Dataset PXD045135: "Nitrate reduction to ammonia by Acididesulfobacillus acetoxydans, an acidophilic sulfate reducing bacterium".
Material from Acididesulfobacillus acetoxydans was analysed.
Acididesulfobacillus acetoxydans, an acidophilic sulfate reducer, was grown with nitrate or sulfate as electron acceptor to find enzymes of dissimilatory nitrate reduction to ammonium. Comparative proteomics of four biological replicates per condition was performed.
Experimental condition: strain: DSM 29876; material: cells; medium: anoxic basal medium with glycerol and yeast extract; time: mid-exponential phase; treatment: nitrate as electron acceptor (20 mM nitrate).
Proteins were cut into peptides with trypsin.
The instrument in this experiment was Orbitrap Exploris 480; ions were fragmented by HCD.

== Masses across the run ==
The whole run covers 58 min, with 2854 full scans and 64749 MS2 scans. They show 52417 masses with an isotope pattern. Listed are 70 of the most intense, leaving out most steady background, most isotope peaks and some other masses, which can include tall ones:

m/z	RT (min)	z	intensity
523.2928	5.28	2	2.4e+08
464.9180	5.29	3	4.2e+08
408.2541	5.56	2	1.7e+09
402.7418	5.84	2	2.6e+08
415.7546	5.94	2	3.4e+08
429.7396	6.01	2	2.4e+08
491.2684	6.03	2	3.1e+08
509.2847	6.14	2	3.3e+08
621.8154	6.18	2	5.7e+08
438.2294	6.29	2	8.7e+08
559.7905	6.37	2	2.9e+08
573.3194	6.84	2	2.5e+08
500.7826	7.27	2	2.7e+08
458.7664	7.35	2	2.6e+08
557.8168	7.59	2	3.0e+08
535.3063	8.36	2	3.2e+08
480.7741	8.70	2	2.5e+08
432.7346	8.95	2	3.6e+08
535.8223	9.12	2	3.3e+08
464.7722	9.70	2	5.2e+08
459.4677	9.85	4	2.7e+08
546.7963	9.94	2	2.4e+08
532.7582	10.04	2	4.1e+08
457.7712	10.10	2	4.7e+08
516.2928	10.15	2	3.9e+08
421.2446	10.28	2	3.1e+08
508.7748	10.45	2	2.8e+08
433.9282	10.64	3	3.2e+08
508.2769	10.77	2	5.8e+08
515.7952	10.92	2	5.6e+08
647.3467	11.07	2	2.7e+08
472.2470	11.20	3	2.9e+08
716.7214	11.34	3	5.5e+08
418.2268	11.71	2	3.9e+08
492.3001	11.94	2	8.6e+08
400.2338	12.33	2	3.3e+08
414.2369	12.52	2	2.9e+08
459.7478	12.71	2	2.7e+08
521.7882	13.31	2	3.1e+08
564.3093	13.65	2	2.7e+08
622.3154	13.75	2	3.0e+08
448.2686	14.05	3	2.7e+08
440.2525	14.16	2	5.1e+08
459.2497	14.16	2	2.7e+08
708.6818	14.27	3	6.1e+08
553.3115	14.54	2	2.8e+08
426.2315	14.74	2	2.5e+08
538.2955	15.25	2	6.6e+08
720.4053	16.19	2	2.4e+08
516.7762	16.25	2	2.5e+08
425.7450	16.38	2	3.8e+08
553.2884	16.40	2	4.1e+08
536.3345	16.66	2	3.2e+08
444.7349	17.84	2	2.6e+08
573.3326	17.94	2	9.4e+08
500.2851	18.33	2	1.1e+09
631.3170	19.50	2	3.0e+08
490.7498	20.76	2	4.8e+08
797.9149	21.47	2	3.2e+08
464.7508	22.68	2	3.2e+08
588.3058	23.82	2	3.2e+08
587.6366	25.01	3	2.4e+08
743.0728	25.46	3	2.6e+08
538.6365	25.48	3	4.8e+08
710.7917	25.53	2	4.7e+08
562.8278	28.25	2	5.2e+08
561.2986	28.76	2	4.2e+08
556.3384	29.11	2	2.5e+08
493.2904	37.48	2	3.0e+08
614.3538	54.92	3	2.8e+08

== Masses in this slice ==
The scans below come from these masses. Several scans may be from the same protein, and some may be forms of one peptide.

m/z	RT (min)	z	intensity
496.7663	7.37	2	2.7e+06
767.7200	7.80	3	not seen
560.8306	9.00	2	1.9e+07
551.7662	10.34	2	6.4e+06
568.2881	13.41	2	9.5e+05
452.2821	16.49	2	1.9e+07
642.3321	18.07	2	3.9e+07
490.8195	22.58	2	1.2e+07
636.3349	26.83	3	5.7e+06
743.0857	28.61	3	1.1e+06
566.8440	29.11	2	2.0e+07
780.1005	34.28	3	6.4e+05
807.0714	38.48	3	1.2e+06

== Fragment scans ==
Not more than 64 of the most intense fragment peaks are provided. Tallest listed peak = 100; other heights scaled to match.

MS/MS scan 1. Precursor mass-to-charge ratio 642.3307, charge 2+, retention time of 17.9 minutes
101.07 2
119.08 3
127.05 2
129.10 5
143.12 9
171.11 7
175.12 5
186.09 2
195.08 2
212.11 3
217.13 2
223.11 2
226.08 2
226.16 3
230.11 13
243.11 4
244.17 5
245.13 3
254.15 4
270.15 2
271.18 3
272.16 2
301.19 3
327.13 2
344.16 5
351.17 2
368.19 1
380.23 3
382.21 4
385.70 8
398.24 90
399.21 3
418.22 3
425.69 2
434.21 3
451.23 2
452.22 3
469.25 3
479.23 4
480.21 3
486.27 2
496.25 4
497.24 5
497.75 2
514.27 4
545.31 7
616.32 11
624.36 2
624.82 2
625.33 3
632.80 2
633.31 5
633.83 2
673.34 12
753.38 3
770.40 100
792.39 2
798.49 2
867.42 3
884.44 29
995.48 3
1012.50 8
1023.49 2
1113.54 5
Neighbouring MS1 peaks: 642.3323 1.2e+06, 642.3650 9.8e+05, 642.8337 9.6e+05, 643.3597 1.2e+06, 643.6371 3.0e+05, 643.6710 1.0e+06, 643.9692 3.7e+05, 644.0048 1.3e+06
Best match: GLTQNPGPTGWR
Posterior probability: 99%
Protein: ABC transporter periplasmic binding domain protein (DEACI_0588, A0A8S0WE90)
Fragment matches: imm. Q at 101.07, a2 at 143.12, b2 at 171.11, y1 at 175.12, internal NP at 212.11, internal TQ at 230.11, internal QN at 243.11, a3 at 244.17, b3-H2O at 254.15, b3 at 272.16, internal TQN at 344.16, b4-H2O at 382.21, y7^2+ at 385.70, y3 at 418.22, y8-NH3^2+ at 434.21, a5 at 486.27, b5-H2O at 496.25, b5-NH3 at 497.24, y9-H2O^2+ at 497.75, b5 at 514.27, y5 at 616.32, y6 at 673.34, y7-NH3 at 753.38, y7 at 770.40, y8-NH3 at 867.42, y8 at 884.44, y9-NH3 at 995.48, y9 at 1012.50, y10 at 1113.54

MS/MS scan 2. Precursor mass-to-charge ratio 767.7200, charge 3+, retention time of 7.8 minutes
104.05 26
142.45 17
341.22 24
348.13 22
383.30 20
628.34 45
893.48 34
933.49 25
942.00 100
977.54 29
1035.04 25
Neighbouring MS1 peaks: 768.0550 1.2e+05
Best match: MTDAPPTDVRKTEAEKTGPEK
Posterior probability: 60%
Protein: Cobalt-precorrin-5B C(1)-methyltransferase (cbiD, A0A8S0WZD1), if the peptide is right
Fragment matches: imm. M at 104.05, b3 at 348.13, y16^2+ at 893.48, y17-NH3^2+ at 933.49, y17^2+ at 942.00, y19^2+ at 1035.04

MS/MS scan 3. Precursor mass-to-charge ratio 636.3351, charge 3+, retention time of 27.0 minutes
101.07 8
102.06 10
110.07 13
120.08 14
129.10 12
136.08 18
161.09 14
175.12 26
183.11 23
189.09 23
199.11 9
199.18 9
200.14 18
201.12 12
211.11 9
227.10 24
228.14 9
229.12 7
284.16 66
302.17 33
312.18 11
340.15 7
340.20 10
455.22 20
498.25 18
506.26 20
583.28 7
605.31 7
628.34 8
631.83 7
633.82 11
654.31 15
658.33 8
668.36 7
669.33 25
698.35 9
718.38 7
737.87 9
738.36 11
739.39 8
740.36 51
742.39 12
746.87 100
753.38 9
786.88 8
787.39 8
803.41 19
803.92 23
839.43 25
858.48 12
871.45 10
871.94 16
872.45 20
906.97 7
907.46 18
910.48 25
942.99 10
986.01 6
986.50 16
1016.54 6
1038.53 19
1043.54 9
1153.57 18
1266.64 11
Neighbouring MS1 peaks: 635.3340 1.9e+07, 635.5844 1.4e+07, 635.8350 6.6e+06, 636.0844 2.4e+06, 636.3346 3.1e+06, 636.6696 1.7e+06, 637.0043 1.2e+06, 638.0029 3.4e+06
Best match: TSILPELDQAVAYGHHR
Posterior probability: 99%
Protein: Cobalt-precorrin-5B C(1)-methyltransferase (cbiD, A0A8S0WZD1)
Fragment matches: imm. Q at 101.07, imm. E at 102.06, imm. H at 110.07, imm. Y at 136.08, a2 at 161.09, y1 at 175.12, internal SI-H2O at 183.11, b2 at 189.09, internal PE-CO at 199.11, internal SI at 201.12, internal PE at 227.10, internal LD at 229.12, b3-H2O at 284.16, b3 at 302.17, y2 at 312.18, internal PELD at 455.22, y4 at 506.26, internal PELDQ at 583.28, y11^2+ at 633.82, internal PELDQA at 654.31, y5 at 669.33, y12^2+ at 698.35, y13-H2O^2+ at 737.87, y13-NH3^2+ at 738.36, y6 at 740.36, y13^2+ at 746.87, y14^2+ at 803.41, y14^2+ 13C at 803.92, y7 at 839.43, y8 at 910.48, y9 at 1038.53, y10 at 1153.57, y11 at 1266.64

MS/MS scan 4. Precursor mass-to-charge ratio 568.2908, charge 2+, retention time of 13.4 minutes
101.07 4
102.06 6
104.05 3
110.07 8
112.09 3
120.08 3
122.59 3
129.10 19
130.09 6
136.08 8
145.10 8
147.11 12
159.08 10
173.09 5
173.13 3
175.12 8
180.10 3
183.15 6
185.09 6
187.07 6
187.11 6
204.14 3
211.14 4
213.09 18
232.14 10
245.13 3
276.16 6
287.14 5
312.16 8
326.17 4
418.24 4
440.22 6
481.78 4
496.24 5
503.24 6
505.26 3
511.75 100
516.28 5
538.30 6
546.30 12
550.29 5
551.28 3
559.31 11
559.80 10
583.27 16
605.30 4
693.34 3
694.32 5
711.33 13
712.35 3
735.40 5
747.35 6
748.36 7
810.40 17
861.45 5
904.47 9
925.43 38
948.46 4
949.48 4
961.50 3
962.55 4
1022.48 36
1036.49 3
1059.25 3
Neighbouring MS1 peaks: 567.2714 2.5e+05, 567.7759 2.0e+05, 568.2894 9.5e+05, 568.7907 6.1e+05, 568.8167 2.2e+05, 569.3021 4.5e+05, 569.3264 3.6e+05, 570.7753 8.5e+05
Best match: IPDVQSGYEK
Posterior probability: 99%
Protein: Methyltransferase (DEACI_1353, A0A8S0Y2N6)
Fragment matches: imm. Q at 101.07, imm. E at 102.06, y1-H2O at 129.10, y1-NH3 at 130.09, imm. Y at 136.08, y1 at 147.11, a2 at 183.15, internal PD-CO at 185.09, b2 at 211.14, internal PD at 213.09, y2 at 276.16, internal PDV at 312.16, b3 at 326.17, internal PDVQ at 440.22, y4 at 496.24, y9-NH3^2+ at 503.24, y9^2+ at 511.75, y5 at 583.27, y6 at 711.33, y7 at 810.40, y8 at 925.43, y9 at 1022.48

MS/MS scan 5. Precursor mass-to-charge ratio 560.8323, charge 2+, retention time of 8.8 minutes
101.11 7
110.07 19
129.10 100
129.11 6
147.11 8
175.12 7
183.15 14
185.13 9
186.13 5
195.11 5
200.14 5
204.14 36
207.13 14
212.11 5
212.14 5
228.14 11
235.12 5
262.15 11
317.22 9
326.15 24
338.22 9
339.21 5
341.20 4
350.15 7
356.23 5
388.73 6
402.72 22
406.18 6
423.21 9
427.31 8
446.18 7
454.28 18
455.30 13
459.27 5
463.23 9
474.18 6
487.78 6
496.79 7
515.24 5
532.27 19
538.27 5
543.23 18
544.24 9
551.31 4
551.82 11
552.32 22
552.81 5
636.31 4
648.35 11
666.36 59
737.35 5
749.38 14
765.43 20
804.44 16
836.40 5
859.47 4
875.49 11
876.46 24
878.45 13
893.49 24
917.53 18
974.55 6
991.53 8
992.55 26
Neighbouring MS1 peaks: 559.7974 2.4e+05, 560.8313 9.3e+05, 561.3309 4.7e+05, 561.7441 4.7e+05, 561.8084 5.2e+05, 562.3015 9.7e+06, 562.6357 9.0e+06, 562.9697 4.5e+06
Best match: KVQVPDHIGK
Posterior probability: 99%
Protein: ABC transporter periplasmic binding domain protein (DEACI_0588, A0A8S0WE90)
Fragment matches: a1 at 101.11, imm. H at 110.07, y1-H2O at 129.10, y1 at 147.11, y2-H2O at 186.13, internal VQ-CO at 200.14, y2 at 204.14, internal VQ at 228.14, y3 at 317.22, b3-H2O at 338.22, b3-NH3 at 339.21, internal PDH at 350.15, b3 at 356.23, b7^2+ at 402.72, a4 at 427.31, y4 at 454.28, b4 at 455.30, b8^2+ at 459.27, internal PDHI at 463.23, b9^2+ at 487.78, y9^2+ at 496.79, parent-NH3^2+ at 552.32, y6-H2O at 648.35, y6 at 666.36, y7 at 765.43, b7 at 804.44, y8-H2O at 875.49, y8-NH3 at 876.46, y8 at 893.49, b8 at 917.53, b9 at 974.55, y9 at 992.55

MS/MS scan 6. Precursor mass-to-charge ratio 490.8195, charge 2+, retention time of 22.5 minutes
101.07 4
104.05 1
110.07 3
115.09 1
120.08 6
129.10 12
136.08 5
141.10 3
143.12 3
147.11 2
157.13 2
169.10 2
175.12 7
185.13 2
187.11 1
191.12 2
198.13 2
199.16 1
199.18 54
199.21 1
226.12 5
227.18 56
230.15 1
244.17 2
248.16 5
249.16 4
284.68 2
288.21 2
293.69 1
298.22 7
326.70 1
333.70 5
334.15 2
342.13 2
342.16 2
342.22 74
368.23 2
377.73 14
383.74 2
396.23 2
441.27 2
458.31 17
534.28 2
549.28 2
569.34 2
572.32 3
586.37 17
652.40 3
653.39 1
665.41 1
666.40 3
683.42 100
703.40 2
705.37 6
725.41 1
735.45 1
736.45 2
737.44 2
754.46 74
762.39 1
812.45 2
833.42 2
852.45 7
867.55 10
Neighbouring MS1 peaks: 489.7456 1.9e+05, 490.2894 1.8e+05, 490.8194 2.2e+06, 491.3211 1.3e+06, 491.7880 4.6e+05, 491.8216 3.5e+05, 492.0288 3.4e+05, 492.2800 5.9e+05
Best match: LLAPQGIIR
Posterior probability: 99%
Protein: Cobalt-precorrin-5B C(1)-methyltransferase (cbiD, A0A8S0WZD1)
Fragment matches: imm. Q at 101.07, internal AP-CO at 141.10, internal LA-CO at 157.13, internal AP at 169.10, y1 at 175.12, internal LA at 185.13, internal PQ-CO at 198.13, a2 at 199.18, internal PQ at 226.12, b2 at 227.18, y2 at 288.21, y5^2+ at 293.69, b3 at 298.22, y6-NH3^2+ at 333.70, y6^2+ at 342.22, y7^2+ at 377.73, internal PQGI at 396.23, y4 at 458.31, y5-NH3 at 569.34, y5 at 586.37, y6-NH3 at 666.40, y6 at 683.42, y7 at 754.46, y8 at 867.55

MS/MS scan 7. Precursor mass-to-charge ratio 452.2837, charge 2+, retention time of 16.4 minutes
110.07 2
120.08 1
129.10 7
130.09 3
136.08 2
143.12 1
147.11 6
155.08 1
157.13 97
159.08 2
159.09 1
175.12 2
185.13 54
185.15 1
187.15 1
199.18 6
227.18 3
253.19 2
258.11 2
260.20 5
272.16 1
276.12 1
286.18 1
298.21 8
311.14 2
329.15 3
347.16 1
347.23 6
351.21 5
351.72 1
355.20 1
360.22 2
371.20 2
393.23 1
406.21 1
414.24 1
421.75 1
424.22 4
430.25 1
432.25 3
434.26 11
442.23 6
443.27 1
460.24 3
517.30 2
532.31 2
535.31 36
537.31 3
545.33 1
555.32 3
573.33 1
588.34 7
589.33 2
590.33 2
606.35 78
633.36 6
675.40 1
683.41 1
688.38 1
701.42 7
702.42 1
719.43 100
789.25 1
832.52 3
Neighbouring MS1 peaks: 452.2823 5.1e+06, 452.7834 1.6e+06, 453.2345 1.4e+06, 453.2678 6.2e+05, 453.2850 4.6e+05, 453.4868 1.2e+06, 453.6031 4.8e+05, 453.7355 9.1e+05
Best match: ALLATSSLK
Posterior probability: 99%
Protein: ABC transporter periplasmic binding domain protein (DEACI_0588, A0A8S0WE90)
Fragment matches: y1-H2O at 129.10, y1-NH3 at 130.09, y1 at 147.11, a2 at 157.13, b2 at 185.13, internal LL-CO at 199.18, internal LL at 227.18, internal TSS-H2O at 258.11, y2 at 260.20, internal TSS at 276.12, internal LAT at 286.18, b3 at 298.21, internal ATSS at 347.16, y3 at 347.23, y7-H2O^2+ at 351.21, y7^2+ at 360.22, y4 at 434.26, y5-H2O at 517.30, y5 at 535.31, y6-H2O at 588.34, y6 at 606.35, y7-H2O at 701.42, y7 at 719.43, y8 at 832.52

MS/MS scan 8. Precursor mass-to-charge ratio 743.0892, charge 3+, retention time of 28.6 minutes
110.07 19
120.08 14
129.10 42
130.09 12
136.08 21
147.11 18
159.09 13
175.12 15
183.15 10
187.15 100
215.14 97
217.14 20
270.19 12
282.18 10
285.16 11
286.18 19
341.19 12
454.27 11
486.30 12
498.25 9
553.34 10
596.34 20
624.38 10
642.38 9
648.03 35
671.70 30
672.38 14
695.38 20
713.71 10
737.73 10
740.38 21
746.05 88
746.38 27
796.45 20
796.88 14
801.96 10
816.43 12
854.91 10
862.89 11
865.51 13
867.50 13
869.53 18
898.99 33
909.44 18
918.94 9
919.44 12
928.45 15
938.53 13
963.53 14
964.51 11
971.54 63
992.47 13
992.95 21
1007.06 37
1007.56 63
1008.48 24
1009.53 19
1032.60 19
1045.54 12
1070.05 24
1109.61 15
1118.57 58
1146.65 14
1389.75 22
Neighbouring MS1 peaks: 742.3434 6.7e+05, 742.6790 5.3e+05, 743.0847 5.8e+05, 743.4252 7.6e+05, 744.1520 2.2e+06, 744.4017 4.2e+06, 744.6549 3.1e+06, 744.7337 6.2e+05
Best match: TLAPDKLVGWNYNLRPLEK
Posterior probability: 90%
Protein: ABC transporter periplasmic binding domain protein (DEACI_0588, A0A8S0WE90)
Fragment matches: y1-H2O at 129.10, y1-NH3 at 130.09, imm. Y at 136.08, y1 at 147.11, imm. W at 159.09, a2 at 187.15, b2 at 215.14, internal LVG at 270.19, internal LAP at 282.18, b3 at 286.18, internal PDK at 341.19, internal PDKL at 454.27, y4 at 486.30, b5 at 498.25, internal PDKLV at 553.34, y16^3+ at 648.03, y11^2+ at 695.38, y14^2+ at 865.51, y7 at 869.53, y16^2+ at 971.54, y17^2+ at 1007.06, y17^2+ 13C at 1007.56, y8 at 1032.60, y9 at 1146.65, y11 at 1389.75

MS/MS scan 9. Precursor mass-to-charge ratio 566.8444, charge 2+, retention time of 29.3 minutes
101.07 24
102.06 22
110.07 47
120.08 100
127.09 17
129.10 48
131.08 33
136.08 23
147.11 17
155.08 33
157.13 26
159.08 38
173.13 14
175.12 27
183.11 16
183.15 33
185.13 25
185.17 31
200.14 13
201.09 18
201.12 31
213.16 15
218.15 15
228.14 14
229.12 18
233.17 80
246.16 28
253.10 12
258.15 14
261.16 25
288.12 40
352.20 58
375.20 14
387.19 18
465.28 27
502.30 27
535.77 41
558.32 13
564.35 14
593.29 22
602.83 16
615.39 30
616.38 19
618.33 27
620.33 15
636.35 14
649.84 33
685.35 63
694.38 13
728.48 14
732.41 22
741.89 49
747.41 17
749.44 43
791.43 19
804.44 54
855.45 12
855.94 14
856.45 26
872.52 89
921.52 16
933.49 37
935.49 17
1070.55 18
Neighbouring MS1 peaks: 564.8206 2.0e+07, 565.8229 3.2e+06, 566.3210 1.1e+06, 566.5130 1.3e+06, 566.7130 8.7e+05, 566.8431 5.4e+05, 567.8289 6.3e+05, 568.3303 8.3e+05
Best match: FLGSLLGVQAK
Posterior probability: 99%
Protein: ABC transporter periplasmic binding domain protein (DEACI_0588, A0A8S0WE90)
Fragment matches: imm. Q at 101.07, imm. F at 120.08, y1-H2O at 129.10, y1 at 147.11, y2-H2O at 200.14, y2-NH3 at 201.12, y2 at 218.15, a2 at 233.17, internal LGS at 258.15, b2 at 261.16, y5 at 502.30, y6 at 615.39, y7 at 728.48, y9 at 872.52

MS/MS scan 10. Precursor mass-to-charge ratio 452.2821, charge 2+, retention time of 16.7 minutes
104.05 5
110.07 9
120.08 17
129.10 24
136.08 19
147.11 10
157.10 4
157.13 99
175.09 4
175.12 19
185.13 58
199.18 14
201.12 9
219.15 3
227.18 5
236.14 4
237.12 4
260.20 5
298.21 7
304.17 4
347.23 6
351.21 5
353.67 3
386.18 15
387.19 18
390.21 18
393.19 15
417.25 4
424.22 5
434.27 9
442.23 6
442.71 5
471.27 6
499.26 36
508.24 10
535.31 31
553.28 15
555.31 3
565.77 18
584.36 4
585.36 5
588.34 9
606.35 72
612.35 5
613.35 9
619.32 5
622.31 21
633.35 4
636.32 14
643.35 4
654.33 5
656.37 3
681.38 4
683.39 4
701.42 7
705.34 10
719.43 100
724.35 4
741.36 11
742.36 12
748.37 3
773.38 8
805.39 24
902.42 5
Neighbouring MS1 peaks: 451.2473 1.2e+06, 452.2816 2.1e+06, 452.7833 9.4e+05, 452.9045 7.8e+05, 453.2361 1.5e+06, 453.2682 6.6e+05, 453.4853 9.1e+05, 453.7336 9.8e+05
Same precursor as scan 7 and at about the same time. Shared peaks include scan 7's b3, y1, y2, y3, y4, y5, y6 and y7.
Best match: ALLATSSLK
Posterior probability: 99%
Protein: ABC transporter periplasmic binding domain protein (DEACI_0588, A0A8S0WE90)
Fragment matches: y1-H2O at 129.10, y1 at 147.11, a2 at 157.13, b2 at 185.13, internal LL-CO at 199.18, internal SL at 201.12, internal LL at 227.18, y2 at 260.20, b3 at 298.21, y3 at 347.23, y7-H2O^2+ at 351.21, y4 at 434.27, y5 at 535.31, y6-H2O at 588.34, y6 at 606.35, y7-H2O at 701.42, y7 at 719.43
Looks chimeric with: NRDLISTYTNR, charge 3, m/z 451.57; its peaks: y1 at 175.12, b3 at 386.18, y3 at 390.21, b4 at 499.26, y4 at 553.28, b5 at 612.35, y5 at 654.33, y6 at 741.36

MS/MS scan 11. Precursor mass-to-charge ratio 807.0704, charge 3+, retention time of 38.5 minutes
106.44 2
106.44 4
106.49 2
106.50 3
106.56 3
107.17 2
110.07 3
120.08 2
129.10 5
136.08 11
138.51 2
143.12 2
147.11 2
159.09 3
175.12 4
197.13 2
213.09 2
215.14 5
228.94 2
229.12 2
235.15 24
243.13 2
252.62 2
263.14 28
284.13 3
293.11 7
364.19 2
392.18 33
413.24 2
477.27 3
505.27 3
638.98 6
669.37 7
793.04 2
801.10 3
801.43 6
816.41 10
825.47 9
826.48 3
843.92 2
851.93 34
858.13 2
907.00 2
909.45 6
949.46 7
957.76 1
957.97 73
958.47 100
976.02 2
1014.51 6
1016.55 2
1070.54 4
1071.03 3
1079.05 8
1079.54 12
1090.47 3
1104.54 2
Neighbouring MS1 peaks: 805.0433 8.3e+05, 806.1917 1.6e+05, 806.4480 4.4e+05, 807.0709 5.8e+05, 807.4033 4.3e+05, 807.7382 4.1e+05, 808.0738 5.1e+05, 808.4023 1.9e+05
Best match: VYEIPDAPFNWFDRPPSVNR
Posterior probability: 90%
Protein: ABC transporter periplasmic binding domain protein (DEACI_0588, A0A8S0WE90)
Fragment matches: imm. F at 120.08, imm. Y at 136.08, imm. W at 159.09, y1 at 175.12, internal PD at 213.09, internal EI-CO at 215.14, a2 at 235.15, internal EI at 243.13, b2 at 263.14, internal PDA at 284.13, internal YE at 293.11, a3 at 364.19, b3 at 392.18, y7^2+ at 413.24, b4 at 505.27, y6 at 669.37, y13^2+ at 816.41, y7 at 825.47, y14^2+ at 851.93, y15^2+ at 909.45, y16-NH3^2+ at 949.46, y16^2+ at 957.97, y16^2+ 13C at 958.47, y17^2+ at 1014.51, y9-NH3 at 1070.54

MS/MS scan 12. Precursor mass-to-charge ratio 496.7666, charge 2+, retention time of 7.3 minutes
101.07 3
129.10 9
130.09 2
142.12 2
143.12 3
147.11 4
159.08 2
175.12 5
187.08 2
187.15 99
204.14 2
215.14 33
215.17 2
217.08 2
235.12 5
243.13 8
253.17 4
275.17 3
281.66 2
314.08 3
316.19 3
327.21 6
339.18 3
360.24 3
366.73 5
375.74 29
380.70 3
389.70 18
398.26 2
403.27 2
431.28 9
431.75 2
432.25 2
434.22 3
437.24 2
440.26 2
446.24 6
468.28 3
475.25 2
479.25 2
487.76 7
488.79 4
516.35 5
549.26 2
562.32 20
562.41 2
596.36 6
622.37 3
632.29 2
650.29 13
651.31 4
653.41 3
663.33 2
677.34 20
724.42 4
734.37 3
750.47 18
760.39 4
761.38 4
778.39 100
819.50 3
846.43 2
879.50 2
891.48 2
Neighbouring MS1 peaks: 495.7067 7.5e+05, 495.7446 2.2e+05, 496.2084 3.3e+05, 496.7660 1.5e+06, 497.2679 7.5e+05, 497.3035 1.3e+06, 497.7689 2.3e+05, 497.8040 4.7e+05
Best match: TITDMAGRK
Posterior probability: 99%
Protein: ABC transporter periplasmic binding domain protein (DEACI_0588, A0A8S0WE90)
Fragment matches: y1-H2O at 129.10, y1-NH3 at 130.09, y1 at 147.11, a2 at 187.15, b2 at 215.14, internal TD at 217.08, y5^2+ at 281.66, b3 at 316.19, y6^2+ at 339.18, y3 at 360.24, y7-H2O^2+ at 380.70, y7^2+ at 389.70, y4 at 431.28, y8-H2O^2+ at 437.24, y8^2+ at 446.24, parent-H2O^2+ at 487.76, y5 at 562.32, y6 at 677.34, y7-H2O at 760.39, y7-NH3 at 761.38, y7 at 778.39, b8 at 846.43, y8 at 891.48

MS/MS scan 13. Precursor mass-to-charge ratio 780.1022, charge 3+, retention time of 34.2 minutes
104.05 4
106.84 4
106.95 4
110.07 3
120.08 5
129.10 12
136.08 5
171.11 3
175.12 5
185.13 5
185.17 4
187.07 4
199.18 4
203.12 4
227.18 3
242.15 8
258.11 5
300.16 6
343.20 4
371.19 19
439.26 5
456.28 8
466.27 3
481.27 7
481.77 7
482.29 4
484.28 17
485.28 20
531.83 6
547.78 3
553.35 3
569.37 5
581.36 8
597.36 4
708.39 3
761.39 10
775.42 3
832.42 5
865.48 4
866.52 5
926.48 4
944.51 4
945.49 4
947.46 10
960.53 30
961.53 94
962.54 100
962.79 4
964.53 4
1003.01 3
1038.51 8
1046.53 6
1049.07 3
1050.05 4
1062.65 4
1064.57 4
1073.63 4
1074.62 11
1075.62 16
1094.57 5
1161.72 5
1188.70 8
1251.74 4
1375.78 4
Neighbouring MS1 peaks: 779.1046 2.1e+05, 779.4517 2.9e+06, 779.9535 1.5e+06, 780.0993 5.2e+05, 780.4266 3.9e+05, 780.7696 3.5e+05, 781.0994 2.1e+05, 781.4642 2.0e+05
Best match: IQNQLRIPVVMVDAPLTGMDK
Posterior probability: 90%
Protein: ABC transporter periplasmic binding domain protein (DEACI_0588, A0A8S0WE90)
Fragment matches: imm. M at 104.05, y1-H2O at 129.10, b2 at 242.15, b8^2+ at 482.29, b9^2+ at 531.83, b10^2+ at 581.36, y7 at 761.39, y8 at 832.42, b7 at 866.52, y9 at 947.46, b18-H2O^2+ at 964.53, y10 at 1046.53, y19^2+ at 1049.07, b9 at 1062.65, b10 at 1161.72
Looks chimeric with: IAGELLPGVFQVSAR, charge 2, m/z 778.95; its peaks: y1 at 175.12, b2 at 185.13, b4 at 371.19, b5 at 484.28, b6 at 597.36, y9 at 960.53

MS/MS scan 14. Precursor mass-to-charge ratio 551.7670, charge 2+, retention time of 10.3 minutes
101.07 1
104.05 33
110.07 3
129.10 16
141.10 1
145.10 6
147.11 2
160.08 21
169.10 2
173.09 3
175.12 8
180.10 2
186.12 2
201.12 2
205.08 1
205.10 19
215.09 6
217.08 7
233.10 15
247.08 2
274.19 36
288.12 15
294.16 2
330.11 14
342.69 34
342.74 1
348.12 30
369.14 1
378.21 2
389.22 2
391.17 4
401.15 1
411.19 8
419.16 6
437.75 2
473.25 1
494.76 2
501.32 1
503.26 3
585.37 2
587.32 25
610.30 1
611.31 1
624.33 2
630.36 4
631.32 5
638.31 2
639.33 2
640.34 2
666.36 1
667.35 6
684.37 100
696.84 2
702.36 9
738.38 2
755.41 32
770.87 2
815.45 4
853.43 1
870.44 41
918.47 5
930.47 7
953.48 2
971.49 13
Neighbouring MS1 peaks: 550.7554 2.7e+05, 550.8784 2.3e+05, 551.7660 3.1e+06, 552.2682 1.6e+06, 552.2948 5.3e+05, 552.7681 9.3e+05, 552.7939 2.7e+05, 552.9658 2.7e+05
Best match: MTDAPPTDVR
Posterior probability: 99%
Protein: Cobalt-precorrin-5B C(1)-methyltransferase (cbiD, A0A8S0WZD1)
Fragment matches: imm. M at 104.05, internal AP-CO at 141.10, internal AP at 169.10, y1 at 175.12, a2 at 205.10, b2-H2O at 215.09, internal TD at 217.08, b2 at 233.10, y2 at 274.19, internal TDA at 288.12, y5^2+ at 294.16, b3-H2O at 330.11, y6^2+ at 342.69, b3 at 348.12, y7^2+ at 378.21, y3 at 389.22, a4 at 391.17, b4-H2O at 401.15, internal PPTD at 411.19, b4 at 419.16, y5 at 587.32, y6-H2O at 666.36, y6-NH3 at 667.35, y6 at 684.37, y7-NH3 at 738.38, y7 at 755.41, y8 at 870.44, y9-H2O at 953.48, y9 at 971.49

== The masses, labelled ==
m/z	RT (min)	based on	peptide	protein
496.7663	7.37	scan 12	TITDMAGRK	ABC transporter periplasmic binding domain protein (A0A8S0WE90)
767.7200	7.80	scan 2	MTDAPPTDVRKTEAEKTGPEK (uncertain)	cbiD, if the peptide is right
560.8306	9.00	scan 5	KVQVPDHIGK	ABC transporter periplasmic binding domain protein (A0A8S0WE90)
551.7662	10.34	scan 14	MTDAPPTDVR	cbiD
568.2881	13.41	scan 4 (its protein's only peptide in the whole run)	IPDVQSGYEK	Methyltransferase (A0A8S0Y2N6) (rests on one peptide)
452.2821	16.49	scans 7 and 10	ALLATSSLK	ABC transporter periplasmic binding domain protein (A0A8S0WE90)
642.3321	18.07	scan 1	GLTQNPGPTGWR	ABC transporter periplasmic binding domain protein (A0A8S0WE90)
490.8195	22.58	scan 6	LLAPQGIIR	cbiD
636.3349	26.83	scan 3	TSILPELDQAVAYGHHR	cbiD
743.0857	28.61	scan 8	TLAPDKLVGWNYNLRPLEK	ABC transporter periplasmic binding domain protein (A0A8S0WE90)
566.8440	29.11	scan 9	FLGSLLGVQAK	ABC transporter periplasmic binding domain protein (A0A8S0WE90)
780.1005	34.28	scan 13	IQNQLRIPVVMVDAPLTGMDK	ABC transporter periplasmic binding domain protein (A0A8S0WE90)
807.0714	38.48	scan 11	VYEIPDAPFNWFDRPPSVNR	ABC transporter periplasmic binding domain protein (A0A8S0WE90)

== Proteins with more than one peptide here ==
- Scans 1, 5, 7, 8, 9, 10, 11, 12 and 13: 8 peptides of ABC transporter periplasmic binding domain protein (DEACI_0588, A0A8S0WE90). These scans cover residues 32-61, 75-93, 145-165, 169-179, 297-316 and 359-367 of its 370 residues.
- Scans 3, 6 and 14: 3 peptides of Cobalt-precorrin-5B C(1)-methyltransferase (cbiD, A0A8S0WZD1). These scans cover residues 61-70, 134-142 and 233-249 of its 418 residues. Scan 2 may belong here too.